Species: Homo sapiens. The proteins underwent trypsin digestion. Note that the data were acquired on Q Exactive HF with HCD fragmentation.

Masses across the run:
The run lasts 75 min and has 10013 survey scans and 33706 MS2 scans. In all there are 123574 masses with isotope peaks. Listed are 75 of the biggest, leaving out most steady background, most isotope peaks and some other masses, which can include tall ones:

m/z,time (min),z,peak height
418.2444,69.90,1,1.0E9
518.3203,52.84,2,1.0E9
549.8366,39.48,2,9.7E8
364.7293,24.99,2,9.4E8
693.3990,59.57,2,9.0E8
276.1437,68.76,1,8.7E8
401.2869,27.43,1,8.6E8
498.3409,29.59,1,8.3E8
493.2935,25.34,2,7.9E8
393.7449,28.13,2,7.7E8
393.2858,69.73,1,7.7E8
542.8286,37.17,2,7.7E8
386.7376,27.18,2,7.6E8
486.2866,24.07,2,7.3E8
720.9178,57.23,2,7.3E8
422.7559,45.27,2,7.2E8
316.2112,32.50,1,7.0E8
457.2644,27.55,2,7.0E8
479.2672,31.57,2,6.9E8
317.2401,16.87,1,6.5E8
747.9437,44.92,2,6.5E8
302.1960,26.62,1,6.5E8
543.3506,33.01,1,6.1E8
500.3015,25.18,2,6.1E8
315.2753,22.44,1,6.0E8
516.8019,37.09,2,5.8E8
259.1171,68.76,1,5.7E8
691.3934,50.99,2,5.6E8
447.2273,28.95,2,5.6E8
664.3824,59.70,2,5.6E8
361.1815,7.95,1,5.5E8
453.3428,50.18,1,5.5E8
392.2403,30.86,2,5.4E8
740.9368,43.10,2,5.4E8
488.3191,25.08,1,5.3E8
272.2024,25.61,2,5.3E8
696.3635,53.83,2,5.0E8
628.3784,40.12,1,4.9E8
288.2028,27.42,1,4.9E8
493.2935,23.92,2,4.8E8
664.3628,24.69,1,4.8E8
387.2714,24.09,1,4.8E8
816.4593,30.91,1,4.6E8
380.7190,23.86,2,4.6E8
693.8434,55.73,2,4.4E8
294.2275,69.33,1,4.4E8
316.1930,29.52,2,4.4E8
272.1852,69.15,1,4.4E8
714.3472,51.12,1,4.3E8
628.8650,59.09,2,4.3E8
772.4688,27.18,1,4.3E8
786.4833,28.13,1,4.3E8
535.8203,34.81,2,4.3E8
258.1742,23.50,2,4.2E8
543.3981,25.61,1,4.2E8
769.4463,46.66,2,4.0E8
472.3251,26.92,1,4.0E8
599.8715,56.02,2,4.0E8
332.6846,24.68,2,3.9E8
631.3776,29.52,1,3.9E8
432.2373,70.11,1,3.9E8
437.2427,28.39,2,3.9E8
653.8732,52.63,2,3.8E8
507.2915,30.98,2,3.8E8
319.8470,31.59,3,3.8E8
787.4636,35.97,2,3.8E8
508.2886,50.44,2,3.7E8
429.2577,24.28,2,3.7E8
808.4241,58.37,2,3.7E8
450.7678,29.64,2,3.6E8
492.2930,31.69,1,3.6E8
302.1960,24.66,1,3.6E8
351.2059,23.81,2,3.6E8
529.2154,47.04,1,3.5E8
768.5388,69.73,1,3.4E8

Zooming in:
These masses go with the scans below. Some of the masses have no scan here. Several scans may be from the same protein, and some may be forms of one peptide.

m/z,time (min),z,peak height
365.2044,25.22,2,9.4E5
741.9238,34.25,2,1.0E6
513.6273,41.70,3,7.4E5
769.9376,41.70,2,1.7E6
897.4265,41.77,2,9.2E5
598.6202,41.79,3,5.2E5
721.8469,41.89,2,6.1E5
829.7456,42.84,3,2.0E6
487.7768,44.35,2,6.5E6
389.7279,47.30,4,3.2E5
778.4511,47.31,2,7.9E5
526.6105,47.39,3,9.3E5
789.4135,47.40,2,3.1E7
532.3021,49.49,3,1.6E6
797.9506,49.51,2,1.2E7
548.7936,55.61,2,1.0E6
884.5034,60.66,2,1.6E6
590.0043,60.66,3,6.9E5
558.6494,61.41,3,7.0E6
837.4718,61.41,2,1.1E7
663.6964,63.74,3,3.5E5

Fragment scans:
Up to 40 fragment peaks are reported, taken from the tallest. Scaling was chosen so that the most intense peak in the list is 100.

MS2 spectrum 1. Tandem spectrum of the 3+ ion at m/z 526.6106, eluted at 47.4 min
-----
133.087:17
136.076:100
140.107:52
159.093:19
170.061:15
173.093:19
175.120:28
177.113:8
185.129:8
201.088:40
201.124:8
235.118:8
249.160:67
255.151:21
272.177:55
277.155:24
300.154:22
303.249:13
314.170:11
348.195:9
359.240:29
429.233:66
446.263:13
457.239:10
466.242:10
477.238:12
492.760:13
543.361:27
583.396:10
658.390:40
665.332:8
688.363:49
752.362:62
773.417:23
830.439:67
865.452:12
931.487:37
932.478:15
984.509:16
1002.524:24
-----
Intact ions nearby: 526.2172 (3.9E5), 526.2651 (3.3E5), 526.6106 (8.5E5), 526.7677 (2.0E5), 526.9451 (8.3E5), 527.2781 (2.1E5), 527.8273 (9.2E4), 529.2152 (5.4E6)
Peak annotations: 175.12 y1 +R | 359.24 y2 +K(+56.03) | 543.36 y3 +K(+56.03) | 658.39 y4 +D | 773.42 y5 +D | 830.44 y6 +G | 931.49 y7 +T | 466.24 y7++ | 1002.52 y8 +A | 277.16 b2 +YL | 348.20 b3 +A | 477.24 b4 +E | 457.24 y7-H2O++ | 984.51 y8-H2O | 492.76 y8-H2O++ | 249.16 a2 | 173.09 AT internal | 185.13 LA internal | 201.09 AE internal | 300.15 DK(+56.03) internal | 314.17 LAE internal | 136.08 immonium Y
Top hit: YLAEVATGDDK(+56.03)K(+56.03)R
Posterior probability: 0.90
Protein: 14-3-3 protein sigma (SFN, P31947)

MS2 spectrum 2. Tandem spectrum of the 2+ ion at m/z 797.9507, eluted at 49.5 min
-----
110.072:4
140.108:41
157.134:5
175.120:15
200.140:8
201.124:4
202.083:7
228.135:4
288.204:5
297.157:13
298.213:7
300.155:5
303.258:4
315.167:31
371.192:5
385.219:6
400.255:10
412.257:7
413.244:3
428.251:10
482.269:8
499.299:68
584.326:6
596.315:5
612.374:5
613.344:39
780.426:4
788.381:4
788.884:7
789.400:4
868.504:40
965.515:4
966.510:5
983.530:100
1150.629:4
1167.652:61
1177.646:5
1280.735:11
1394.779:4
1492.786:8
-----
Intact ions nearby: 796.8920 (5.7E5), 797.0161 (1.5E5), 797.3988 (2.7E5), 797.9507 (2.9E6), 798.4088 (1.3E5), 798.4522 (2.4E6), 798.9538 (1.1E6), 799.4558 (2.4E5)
Peak annotations: 175.12 y1 +R | 288.20 y2 +L | 499.30 y4 +PN | 613.34 y5 +N | 868.50 y7 +AK(+56.03) | 983.53 y8 +D | 1167.65 y9 +K(+56.03) | 584.33 y9++ | 1280.74 y10 +L | 1394.78 y11 +N | 201.12 b2 +IS | 315.17 b3 +N | 428.25 b4 +L | 612.37 b5 +K(+56.03) | 385.22 y3-NH3 | 482.27 y4-NH3 | 596.32 y5-NH3 | 966.51 y8-NH3 | 1150.63 y9-NH3 | 297.16 b3-H2O | 780.43 b7-H2O | 400.26 a4 | 200.14 NL-CO internal | 202.08 SN internal | 228.14 NL internal | 298.21 LK(+56.03) internal | 300.16 K(+56.03)D internal | 371.19 K(+56.03)DA internal | 412.26 NLK(+56.03) internal | 413.24 LK(+56.03)D internal
Top hit: ISNLK(+56.03)DAK(+56.03)NPNLR
Posterior probability: 0.90
Protein: Transcription elongation factor A protein 1 (TCEA1, P23193)

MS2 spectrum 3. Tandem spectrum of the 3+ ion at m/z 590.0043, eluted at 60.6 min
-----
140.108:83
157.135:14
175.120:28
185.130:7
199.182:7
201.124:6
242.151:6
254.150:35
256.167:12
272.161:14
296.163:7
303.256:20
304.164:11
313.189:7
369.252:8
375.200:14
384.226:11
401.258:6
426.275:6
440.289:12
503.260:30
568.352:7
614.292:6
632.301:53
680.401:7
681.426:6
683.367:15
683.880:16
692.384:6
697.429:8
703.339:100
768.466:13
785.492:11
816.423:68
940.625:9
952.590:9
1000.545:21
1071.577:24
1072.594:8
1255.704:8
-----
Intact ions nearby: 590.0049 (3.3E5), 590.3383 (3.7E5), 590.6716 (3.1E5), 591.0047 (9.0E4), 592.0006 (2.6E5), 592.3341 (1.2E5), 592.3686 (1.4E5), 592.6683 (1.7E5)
Peak annotations: 175.12 y1 +R | 304.16 y2 +E | 375.20 y3 +A | 503.26 y4 +Q | 632.30 y5 +E | 703.34 y6 +A | 816.42 y7 +L | 1000.55 y8 +K(+56.03) | 1071.58 y9 +A | 1255.70 y10 +K(+56.03) | 692.38 y11++ +Q | 272.16 b3 +ASL | 697.43 b6 +IQK(+56.03) | 768.47 b7 +A | 952.59 b8 +K(+56.03) | 614.29 y5-H2O | 683.88 y11-NH3++ | 254.15 b3-H2O | 680.40 b6-NH3 | 157.14 LA-CO internal | 185.13 LA internal | 201.12 SL internal | 242.15 IQ internal | 256.17 K(+56.03)A internal | 313.19 QK(+56.03) internal | 369.25 AK(+56.03)L internal | 384.23 QK(+56.03)A internal | 426.28 IQK(+56.03) internal | 440.29 K(+56.03)AK(+56.03) internal
Top hit: ASLIQK(+56.03)AK(+56.03)LAEQAER
Posterior probability: 0.90
Protein: 14-3-3 protein sigma (SFN, P31947)

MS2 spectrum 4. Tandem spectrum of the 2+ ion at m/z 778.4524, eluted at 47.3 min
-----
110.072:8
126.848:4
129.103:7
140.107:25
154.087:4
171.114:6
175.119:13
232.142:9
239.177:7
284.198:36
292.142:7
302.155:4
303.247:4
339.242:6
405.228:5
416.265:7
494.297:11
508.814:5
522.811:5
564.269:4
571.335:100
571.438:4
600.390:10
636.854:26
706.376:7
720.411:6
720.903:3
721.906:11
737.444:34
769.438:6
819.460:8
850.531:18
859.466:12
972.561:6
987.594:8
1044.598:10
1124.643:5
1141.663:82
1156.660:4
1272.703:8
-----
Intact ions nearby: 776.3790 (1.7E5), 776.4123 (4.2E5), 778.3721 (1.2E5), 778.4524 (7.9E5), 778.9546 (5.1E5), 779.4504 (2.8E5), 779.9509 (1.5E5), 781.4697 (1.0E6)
Peak annotations: 175.12 y1 +R | 232.14 y2 +G | 416.27 y3 +K(+56.03) | 600.39 y4 +K(+56.03) | 737.44 y5 +H | 850.53 y6 +I | 987.59 y7 +H | 494.30 y7++ | 1044.60 y8 +G | 522.81 y8++ | 1141.66 y9 +P | 571.34 y9++ | 1272.70 y10 +M | 636.85 y10++ | 721.91 y12++ +GI | 171.11 b2 +IG | 284.20 b3 +I | 706.38 b7 | 819.46 b8 +I | 720.41 y5-NH3 | 1124.64 y9-NH3 | 769.44 p-H2O++ | 292.14 PGH internal | 302.16 GIM internal | 405.23 PGHI internal | 110.07 immonium H
Top hit: IGIMPGHIHK(+56.03)K(+56.03)GR
Posterior probability: 0.90
Protein: Succinate--CoA ligase [ADP/GDP-forming] subunit alpha, mitochondrial (SUCLG1, P53597)

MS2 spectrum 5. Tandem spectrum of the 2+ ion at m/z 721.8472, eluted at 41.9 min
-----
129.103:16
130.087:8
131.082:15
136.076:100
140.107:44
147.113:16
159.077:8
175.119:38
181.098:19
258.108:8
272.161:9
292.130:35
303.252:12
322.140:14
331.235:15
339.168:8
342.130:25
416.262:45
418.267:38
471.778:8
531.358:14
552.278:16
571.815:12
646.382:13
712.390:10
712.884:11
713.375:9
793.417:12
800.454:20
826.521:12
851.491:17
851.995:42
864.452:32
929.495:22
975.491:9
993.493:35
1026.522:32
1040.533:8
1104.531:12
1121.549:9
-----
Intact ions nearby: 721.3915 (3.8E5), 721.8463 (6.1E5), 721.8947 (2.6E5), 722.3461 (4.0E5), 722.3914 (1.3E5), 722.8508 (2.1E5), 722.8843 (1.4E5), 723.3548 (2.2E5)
Peak annotations: 147.11 y1 +K | 331.24 y2 +K(+56.03) | 418.27 y3 +S | 646.38 y5 +DI | 793.42 y6 +M(+15.99) | 864.45 y7 +A | 993.49 y8 +E | 1121.55 y9 +Q | 159.08 b2 +SA | 322.14 b3 +Y | 129.10 y1-H2O | 130.09 y1-NH3 | 800.45 y7-CH4SO | 929.50 y8-CH4SO | 975.49 y8-H2O | 1104.53 y9-NH3 | 552.28 y9-H2O++ | 131.08 a2 | 258.11 QE internal | 272.16 SK(+56.03) internal | 292.13 YQ internal | 136.08 immonium Y
Top hit: SAYQEAM(+15.99)DISK(+56.03)K
Posterior probability: 0.90
Protein: 14-3-3 protein sigma (SFN, P31947)

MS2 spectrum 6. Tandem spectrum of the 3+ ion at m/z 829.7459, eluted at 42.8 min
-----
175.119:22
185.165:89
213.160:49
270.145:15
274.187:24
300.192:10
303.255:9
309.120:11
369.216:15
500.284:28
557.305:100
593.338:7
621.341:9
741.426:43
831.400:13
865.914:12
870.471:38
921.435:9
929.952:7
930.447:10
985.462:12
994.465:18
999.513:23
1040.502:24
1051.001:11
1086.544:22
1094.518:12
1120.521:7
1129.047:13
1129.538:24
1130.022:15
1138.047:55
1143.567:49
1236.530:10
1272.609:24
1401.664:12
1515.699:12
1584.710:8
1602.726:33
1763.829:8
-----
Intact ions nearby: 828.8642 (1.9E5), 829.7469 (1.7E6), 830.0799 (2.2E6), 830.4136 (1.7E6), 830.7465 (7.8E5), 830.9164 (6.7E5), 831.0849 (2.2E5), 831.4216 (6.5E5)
Peak annotations: 175.12 y1 +R | 274.19 y2 +V | 500.28 y4 +PE | 557.31 y5 +G | 741.43 y6 +K(+56.03) | 870.47 y7 +E | 999.51 y8 +E | 1086.54 y9 +S | 1143.57 y10 +G | 1272.61 y11 +E | 1515.70 y13 +NE | 1602.73 y14 +S | 865.91 y15++ +K | 929.95 y16++ +Q | 1051.00 y18++ +IE | 1094.52 y19++ +S | 1138.05 y20++ +S | 213.16 b2 +VL | 300.19 b3 +S | 1584.71 y14-H2O | 921.44 y16-NH3++ | 369.22 b4-H2O | 185.17 a2 | 930.45 y16++ M+1
Top hit: VLSSIEQKSNEEGSEEK(+56.03)GPEVR
Posterior probability: 0.90
Protein: 14-3-3 protein sigma (SFN, P31947)

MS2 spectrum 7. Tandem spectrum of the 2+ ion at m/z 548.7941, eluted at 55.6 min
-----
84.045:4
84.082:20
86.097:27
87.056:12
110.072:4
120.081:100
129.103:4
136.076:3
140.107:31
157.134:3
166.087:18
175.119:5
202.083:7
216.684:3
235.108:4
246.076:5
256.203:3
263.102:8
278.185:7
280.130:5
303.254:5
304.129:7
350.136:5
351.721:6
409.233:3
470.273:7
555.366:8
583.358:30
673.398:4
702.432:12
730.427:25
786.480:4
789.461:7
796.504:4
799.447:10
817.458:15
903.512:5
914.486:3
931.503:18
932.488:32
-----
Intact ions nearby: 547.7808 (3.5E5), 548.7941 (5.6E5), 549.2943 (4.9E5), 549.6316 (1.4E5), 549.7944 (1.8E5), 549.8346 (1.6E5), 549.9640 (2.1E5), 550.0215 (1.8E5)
Peak annotations: 166.09 y1 +F | 280.13 y2 +N | 470.27 b3 +K(+56.03)RE | 583.36 b4 +I | 730.43 b5 +F | 817.46 b6 +S | 409.23 b6++ | 931.50 b7 +N | 263.10 y2-NH3 | 350.14 y3-NH3 | 799.45 b6-H2O | 157.13 a1 | 555.37 a4 | 702.43 a5 | 789.46 a6 | 903.51 a7 | 202.08 SN internal | 235.11 FS internal | 84.05 immonium E-H2O | 86.10 immonium L/I | 87.06 immonium N | 120.08 immonium F
Top hit: K(+56.03)REIFSNF
Posterior probability: 0.70
Runners-up: (+56.03)-KREIFSNF (0.15)
These differ only in where the modification sits.
Protein: Na(+)/H(+) exchange regulatory cofactor NHE-RF2 (NHERF2, Q15599)

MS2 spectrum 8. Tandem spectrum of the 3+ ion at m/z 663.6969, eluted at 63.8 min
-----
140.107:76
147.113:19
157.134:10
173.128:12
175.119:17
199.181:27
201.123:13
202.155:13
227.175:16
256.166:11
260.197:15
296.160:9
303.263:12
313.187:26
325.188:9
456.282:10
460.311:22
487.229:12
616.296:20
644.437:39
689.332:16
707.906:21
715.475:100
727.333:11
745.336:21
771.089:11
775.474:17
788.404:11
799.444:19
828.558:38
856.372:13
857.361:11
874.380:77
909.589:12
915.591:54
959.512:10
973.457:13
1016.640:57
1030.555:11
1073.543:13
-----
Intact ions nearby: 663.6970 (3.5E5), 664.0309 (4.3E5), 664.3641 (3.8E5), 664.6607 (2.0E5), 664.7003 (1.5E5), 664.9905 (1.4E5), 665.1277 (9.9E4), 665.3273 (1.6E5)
Peak annotations: 147.11 y1 +K | 260.20 y2 +I | 460.31 y4 +SL | 644.44 y5 +K(+56.03) | 715.48 y6 +A | 828.56 y7 +L | 915.59 y8 +S | 1016.64 y9 +T | 313.19 b2 +(+56.03)-KQ | 616.30 b5 +STD | 745.34 b6 +E | 874.38 b7 +E | 973.46 b8 +V | 487.23 b8++ | 296.16 b2-NH3 | 727.33 b6-H2O | 856.37 b7-H2O | 857.36 b7-NH3 | 157.13 a1 | 173.13 VT-CO internal | 199.18 LI-CO internal | 201.12 VT internal | 227.18 LI internal | 256.17 AK(+56.03) internal | 456.28 SLAK(+56.03) internal
Top hit: (+56.03)-KQSTDEEVTSLAK(+56.03)SLIK
Posterior probability: 0.85
Protein: Transcription elongation factor A protein 1 (TCEA1, P23193)

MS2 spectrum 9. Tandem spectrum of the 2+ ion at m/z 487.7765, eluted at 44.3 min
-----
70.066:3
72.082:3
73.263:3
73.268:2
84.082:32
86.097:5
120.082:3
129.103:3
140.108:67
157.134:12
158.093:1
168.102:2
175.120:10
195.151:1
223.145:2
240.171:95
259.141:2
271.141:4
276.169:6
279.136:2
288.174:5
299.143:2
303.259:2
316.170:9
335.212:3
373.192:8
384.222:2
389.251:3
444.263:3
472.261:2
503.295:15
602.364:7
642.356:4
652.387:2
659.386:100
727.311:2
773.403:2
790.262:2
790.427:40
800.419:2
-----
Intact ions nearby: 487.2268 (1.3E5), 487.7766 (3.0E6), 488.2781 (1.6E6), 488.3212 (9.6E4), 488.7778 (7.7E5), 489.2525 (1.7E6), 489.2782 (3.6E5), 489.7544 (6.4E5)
Peak annotations: 175.12 y1 +R | 276.17 y2 +T | 389.25 y3 +I | 503.30 y4 +N | 602.36 y5 +V | 373.19 b3 +(+42.01)-MAK | 472.26 b4 +V | 158.09 y1-NH3 | 259.14 y2-NH3 | 444.26 a4 | 72.08 immonium V | 84.08 immonium K-NH3 | 86.10 immonium L/I
Top hit: (+42.01)-MAKVNITR
Posterior probability: 0.90
Protein: WD and tetratricopeptide repeats protein 1 (WDTC1, Q8N5D0)

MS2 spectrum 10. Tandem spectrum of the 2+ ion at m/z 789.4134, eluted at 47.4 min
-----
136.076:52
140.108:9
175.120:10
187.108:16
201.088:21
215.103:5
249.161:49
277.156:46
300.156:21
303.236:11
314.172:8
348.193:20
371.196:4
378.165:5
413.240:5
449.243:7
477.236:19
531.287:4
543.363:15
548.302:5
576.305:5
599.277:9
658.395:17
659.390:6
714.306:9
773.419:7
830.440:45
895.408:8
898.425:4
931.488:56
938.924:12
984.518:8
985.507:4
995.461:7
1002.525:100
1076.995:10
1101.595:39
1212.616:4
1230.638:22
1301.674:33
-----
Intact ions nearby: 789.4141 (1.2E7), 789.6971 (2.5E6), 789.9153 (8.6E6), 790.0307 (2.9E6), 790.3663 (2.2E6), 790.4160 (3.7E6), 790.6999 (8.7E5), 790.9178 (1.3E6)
Same neutral mass as scan 1, at another charge and at about the same time. Shared peaks include that scan's b4, y1, y3, y4, y5, y6, y7 and y8.
Peak annotations: 175.12 y1 +R | 543.36 y3 +K(+56.03)K(+56.03) | 658.40 y4 +D | 773.42 y5 +D | 830.44 y6 +G | 931.49 y7 +T | 1002.53 y8 +A | 1101.60 y9 +V | 1230.64 y10 +E | 1301.67 y11 +A | 277.16 b2 +YL | 348.19 b3 +A | 477.24 b4 +E | 576.31 b5 +V | 984.52 y8-H2O | 985.51 y8-NH3 | 1212.62 y10-H2O | 249.16 a2 | 449.24 a4 | 201.09 AE internal | 300.16 DK(+56.03) internal | 314.17 LAE internal | 371.20 AEVA internal | 413.24 LAEV internal | 136.08 immonium Y
Top hit: YLAEVATGDDK(+56.03)K(+56.03)R
Posterior probability: 0.90
Protein: 14-3-3 protein sigma (SFN, P31947)

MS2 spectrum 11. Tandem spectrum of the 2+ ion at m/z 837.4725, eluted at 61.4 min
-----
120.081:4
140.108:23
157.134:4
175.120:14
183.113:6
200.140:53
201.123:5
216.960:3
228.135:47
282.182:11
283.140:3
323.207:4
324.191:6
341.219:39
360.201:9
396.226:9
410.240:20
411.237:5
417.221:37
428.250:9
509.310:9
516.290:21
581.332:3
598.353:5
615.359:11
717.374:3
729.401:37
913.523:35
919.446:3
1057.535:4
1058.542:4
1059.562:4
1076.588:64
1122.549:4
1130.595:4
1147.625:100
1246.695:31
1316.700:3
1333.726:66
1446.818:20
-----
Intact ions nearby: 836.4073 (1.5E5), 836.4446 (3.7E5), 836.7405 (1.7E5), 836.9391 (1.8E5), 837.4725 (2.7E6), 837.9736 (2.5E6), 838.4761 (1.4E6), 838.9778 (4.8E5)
Peak annotations: 175.12 y1 +R | 360.20 y3 +GQ | 417.22 y4 +G | 516.29 y5 +V | 615.36 y6 +V | 729.40 y7 +N | 913.52 y8 +K(+56.03) | 1076.59 y9 +Y | 1147.63 y10 +A | 1246.70 y11 +V | 1333.73 y12 +S | 1446.82 y13 +L | 228.14 b2 +NL | 341.22 b3 +L | 428.25 b4 +S | 598.35 b6 +VA | 1059.56 y9-NH3 | 1130.60 y10-NH3 | 1316.70 y12-NH3 | 323.21 b3-H2O | 324.19 b3-NH3 | 410.24 b4-H2O | 509.31 b5-H2O | 581.33 b6-NH3 | 200.14 a2 | 183.11 LS-H2O internal | 201.12 LS internal
Top hit: NLLSVAYK(+56.03)NVVGGQR
Posterior probability: 0.90
Protein: 14-3-3 protein sigma (SFN, P31947)

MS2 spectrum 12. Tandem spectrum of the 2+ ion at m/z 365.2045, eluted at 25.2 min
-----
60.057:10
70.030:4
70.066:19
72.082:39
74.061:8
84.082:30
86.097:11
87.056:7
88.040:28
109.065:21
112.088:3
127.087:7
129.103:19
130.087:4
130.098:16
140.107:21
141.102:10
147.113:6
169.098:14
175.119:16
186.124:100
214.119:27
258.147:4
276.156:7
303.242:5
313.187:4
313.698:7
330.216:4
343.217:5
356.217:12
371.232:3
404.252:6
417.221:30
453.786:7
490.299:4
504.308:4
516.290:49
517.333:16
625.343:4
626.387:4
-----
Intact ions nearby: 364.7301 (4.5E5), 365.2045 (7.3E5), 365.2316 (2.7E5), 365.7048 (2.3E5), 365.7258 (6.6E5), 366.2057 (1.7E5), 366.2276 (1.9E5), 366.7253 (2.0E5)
Compared with scan 11, this peptide measures about 944.54 Da lighter. Shared peaks include scan 11's y1, y4 and y5.
Peak annotations: 175.12 y1 +R | 417.22 y4 +GGQ | 516.29 y5 +V | 214.12 b2 +NV | 313.19 b3 +V | 87.06 a1 | 186.12 a2 | 72.08 immonium V | 112.09 immonium R-NH3
Top hit: NVVGGQR
Posterior probability: 0.75
Protein: 14-3-3 protein sigma (SFN, P31947), if the peptide is right

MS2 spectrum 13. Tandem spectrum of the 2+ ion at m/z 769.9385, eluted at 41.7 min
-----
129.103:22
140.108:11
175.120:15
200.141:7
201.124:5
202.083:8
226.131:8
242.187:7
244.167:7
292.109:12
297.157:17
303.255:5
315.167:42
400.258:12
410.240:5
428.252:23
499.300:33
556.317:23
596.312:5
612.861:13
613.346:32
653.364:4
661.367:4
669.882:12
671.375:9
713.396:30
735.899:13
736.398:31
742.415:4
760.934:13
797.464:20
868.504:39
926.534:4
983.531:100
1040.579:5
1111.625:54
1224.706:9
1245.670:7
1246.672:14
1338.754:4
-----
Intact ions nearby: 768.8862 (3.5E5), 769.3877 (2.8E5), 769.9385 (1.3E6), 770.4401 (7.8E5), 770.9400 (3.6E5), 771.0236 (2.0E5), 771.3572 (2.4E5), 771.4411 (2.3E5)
Against scan 2, this peptide measures about 56.02 Da lighter. The peaks in common include scan 2's b2, b3, b4, y1, y4, y5, y7 and y8. Shifted by that mass, divided by the ion's charge: scan 2's y9 to 1111.63, y9++ to 556.32, y10 to 1224.71, y11 to 1338.75.
Peak annotations: 175.12 y1 +R | 499.30 y4 +PNL | 613.35 y5 +N | 797.46 y6 +K(+56.03) | 868.50 y7 +A | 983.53 y8 +D | 1111.63 y9 +K | 556.32 y9++ | 1224.71 y10 +L | 612.86 y10++ | 1338.75 y11 +N | 669.88 y11++ | 713.40 y12++ +S | 201.12 b2 +IS | 315.17 b3 +N | 428.25 b4 +L | 671.38 b6 +KD | 742.42 b7 +A | 926.53 b8 +K(+56.03) | 1040.58 b9 +N | 596.31 y5-NH3 | 661.37 y11-NH3++ | 297.16 b3-H2O | 410.24 b4-H2O | 653.36 b6-H2O | 400.26 a4 | 760.93 p-H2O++ | 202.08 SN internal | 242.19 LK internal
Top hit: ISNLKDAK(+56.03)NPNLR
Posterior probability: 0.90
Protein: Transcription elongation factor A protein 1 (TCEA1, P23193)

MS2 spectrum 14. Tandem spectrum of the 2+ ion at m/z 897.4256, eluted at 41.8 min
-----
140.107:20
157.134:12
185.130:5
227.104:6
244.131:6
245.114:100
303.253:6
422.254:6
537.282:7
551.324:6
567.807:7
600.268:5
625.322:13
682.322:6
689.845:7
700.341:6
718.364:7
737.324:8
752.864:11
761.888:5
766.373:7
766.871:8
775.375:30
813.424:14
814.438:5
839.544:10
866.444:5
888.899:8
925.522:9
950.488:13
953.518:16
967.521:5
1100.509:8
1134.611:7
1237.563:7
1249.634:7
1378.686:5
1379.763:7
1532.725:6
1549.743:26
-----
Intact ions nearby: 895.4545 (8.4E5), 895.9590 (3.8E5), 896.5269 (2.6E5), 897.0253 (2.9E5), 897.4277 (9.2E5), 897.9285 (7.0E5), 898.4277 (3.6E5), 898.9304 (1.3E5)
Peak annotations: 245.11 y2 +PE | 185.13 b2 +AL | 537.28 b5 +QHS | 700.34 b6 +Y | 813.42 b7 +L | 950.49 b8 +H | 1134.61 b9 +K(+56.03) | 567.81 b9++ | 1249.63 b10 +D | 625.32 b10++ | 1378.69 b11 +E | 689.85 b11++ | 718.36 b12++ +G | 1549.74 b13 +N | 775.38 b13++ | 227.10 y2-H2O | 1532.73 b13-NH3 | 766.37 b13-H2O++ | 766.87 b13-NH3++ | 157.13 a2
Top hit: ALQHSYLHK(+56.03)DEGNPE
Posterior probability: 0.90
Protein: Cyclin-dependent kinase 4 (CDK4, P11802)

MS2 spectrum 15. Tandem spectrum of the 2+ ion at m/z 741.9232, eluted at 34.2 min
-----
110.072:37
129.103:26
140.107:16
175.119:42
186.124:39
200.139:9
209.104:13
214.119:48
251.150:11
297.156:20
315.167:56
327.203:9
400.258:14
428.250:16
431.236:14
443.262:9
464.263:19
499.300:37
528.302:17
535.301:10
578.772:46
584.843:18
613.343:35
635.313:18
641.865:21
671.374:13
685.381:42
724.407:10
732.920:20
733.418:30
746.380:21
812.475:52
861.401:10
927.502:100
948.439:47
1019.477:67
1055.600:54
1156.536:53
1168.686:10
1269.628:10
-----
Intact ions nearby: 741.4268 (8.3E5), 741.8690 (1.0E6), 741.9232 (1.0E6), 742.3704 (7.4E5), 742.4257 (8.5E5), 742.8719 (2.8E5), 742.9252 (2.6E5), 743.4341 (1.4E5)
Compared with scan 13, this peptide measures about 56.03 Da lighter. Shared peaks include scan 13's b3, b4, b6, y1, y4 and y5. Moved by the same mass, divided by the ion's charge: that scan's y7 to 812.48, y8 to 927.50, y9 to 1055.60, y9++ to 528.30, y10 to 1168.69.
Peak annotations: 175.12 y1 +R | 499.30 y4 +PNL | 613.34 y5 +N | 812.48 y7 +AK | 927.50 y8 +D | 1055.60 y9 +K | 528.30 y9++ | 1168.69 y10 +L | 584.84 y10++ | 641.87 y11++ +N | 685.38 y12++ +S | 315.17 b3 +ISN | 428.25 b4 +L | 671.37 b6 +KD | 297.16 b3-H2O | 400.26 a4 | 732.92 p-H2O++ | 733.42 p-NH3++ | 200.14 AK internal | 443.26 SNLK internal
Top hit: ISNLKDAKNPNLR
Posterior probability: 0.99
Protein: Transcription elongation factor A protein 1 (TCEA1, P23193)
Looks chimeric with: NVIHASDSVEGAQR/2 at m/z 741.87, with 214.12 b2 | 327.20 b3 | 431.24 y4 | 464.26 b4 | 535.30 b5 | 746.38 y7 | 861.40 y8 | 948.44 y9 | 1019.48 y10 | 1156.54 y11 | 1269.63 y12

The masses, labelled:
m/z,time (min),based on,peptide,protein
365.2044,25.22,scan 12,NVVGGQR (uncertain),"SFN, if the peptide is right"
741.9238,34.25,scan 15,ISNLKDAKNPNLR,TCEA1
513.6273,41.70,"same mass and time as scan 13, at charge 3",ISNLKDAK(+56.03)NPNLR,TCEA1
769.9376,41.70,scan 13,ISNLKDAK(+56.03)NPNLR,TCEA1
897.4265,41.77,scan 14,ALQHSYLHK(+56.03)DEGNPE,CDK4
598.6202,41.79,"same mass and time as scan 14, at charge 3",ALQHSYLHK(+56.03)DEGNPE,CDK4
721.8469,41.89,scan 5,SAYQEAM(+15.99)DISK(+56.03)K,SFN
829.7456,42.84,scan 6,VLSSIEQKSNEEGSEEK(+56.03)GPEVR,SFN
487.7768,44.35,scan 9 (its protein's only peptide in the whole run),(+42.01)-MAKVNITR,WDTC1 (rests on one peptide)
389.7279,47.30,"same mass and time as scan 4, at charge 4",IGIMPGHIHK(+56.03)K(+56.03)GR,SUCLG1
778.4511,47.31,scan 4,IGIMPGHIHK(+56.03)K(+56.03)GR,SUCLG1
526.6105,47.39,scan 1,YLAEVATGDDK(+56.03)K(+56.03)R,SFN
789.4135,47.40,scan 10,YLAEVATGDDK(+56.03)K(+56.03)R,SFN
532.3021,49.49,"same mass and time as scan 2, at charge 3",ISNLK(+56.03)DAK(+56.03)NPNLR,TCEA1
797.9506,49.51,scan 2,ISNLK(+56.03)DAK(+56.03)NPNLR,TCEA1
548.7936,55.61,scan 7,K(+56.03)REIFSNF (site uncertain),NHERF2
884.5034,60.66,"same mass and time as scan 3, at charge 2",ASLIQK(+56.03)AK(+56.03)LAEQAER,SFN
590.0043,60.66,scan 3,ASLIQK(+56.03)AK(+56.03)LAEQAER,SFN
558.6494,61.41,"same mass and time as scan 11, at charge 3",NLLSVAYK(+56.03)NVVGGQR,SFN
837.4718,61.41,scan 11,NLLSVAYK(+56.03)NVVGGQR,SFN
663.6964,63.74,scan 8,(+56.03)-KQSTDEEVTSLAK(+56.03)SLIK,TCEA1

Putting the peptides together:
- Scans 1, 3, 5, 6, 10 and 11: 5 peptides of 14-3-3 protein sigma (SFN, P31947). These scans cover residues 4-18, 42-56, 61-82, 130-142 and 149-160 of its 248 residues. Scan 12 may belong here too.
- Scans 2, 8, 13 and 15: 2 peptides of Transcription elongation factor A protein 1 (TCEA1, P23193). These scans cover residues 55-71 and 195-207 of its 301 residues.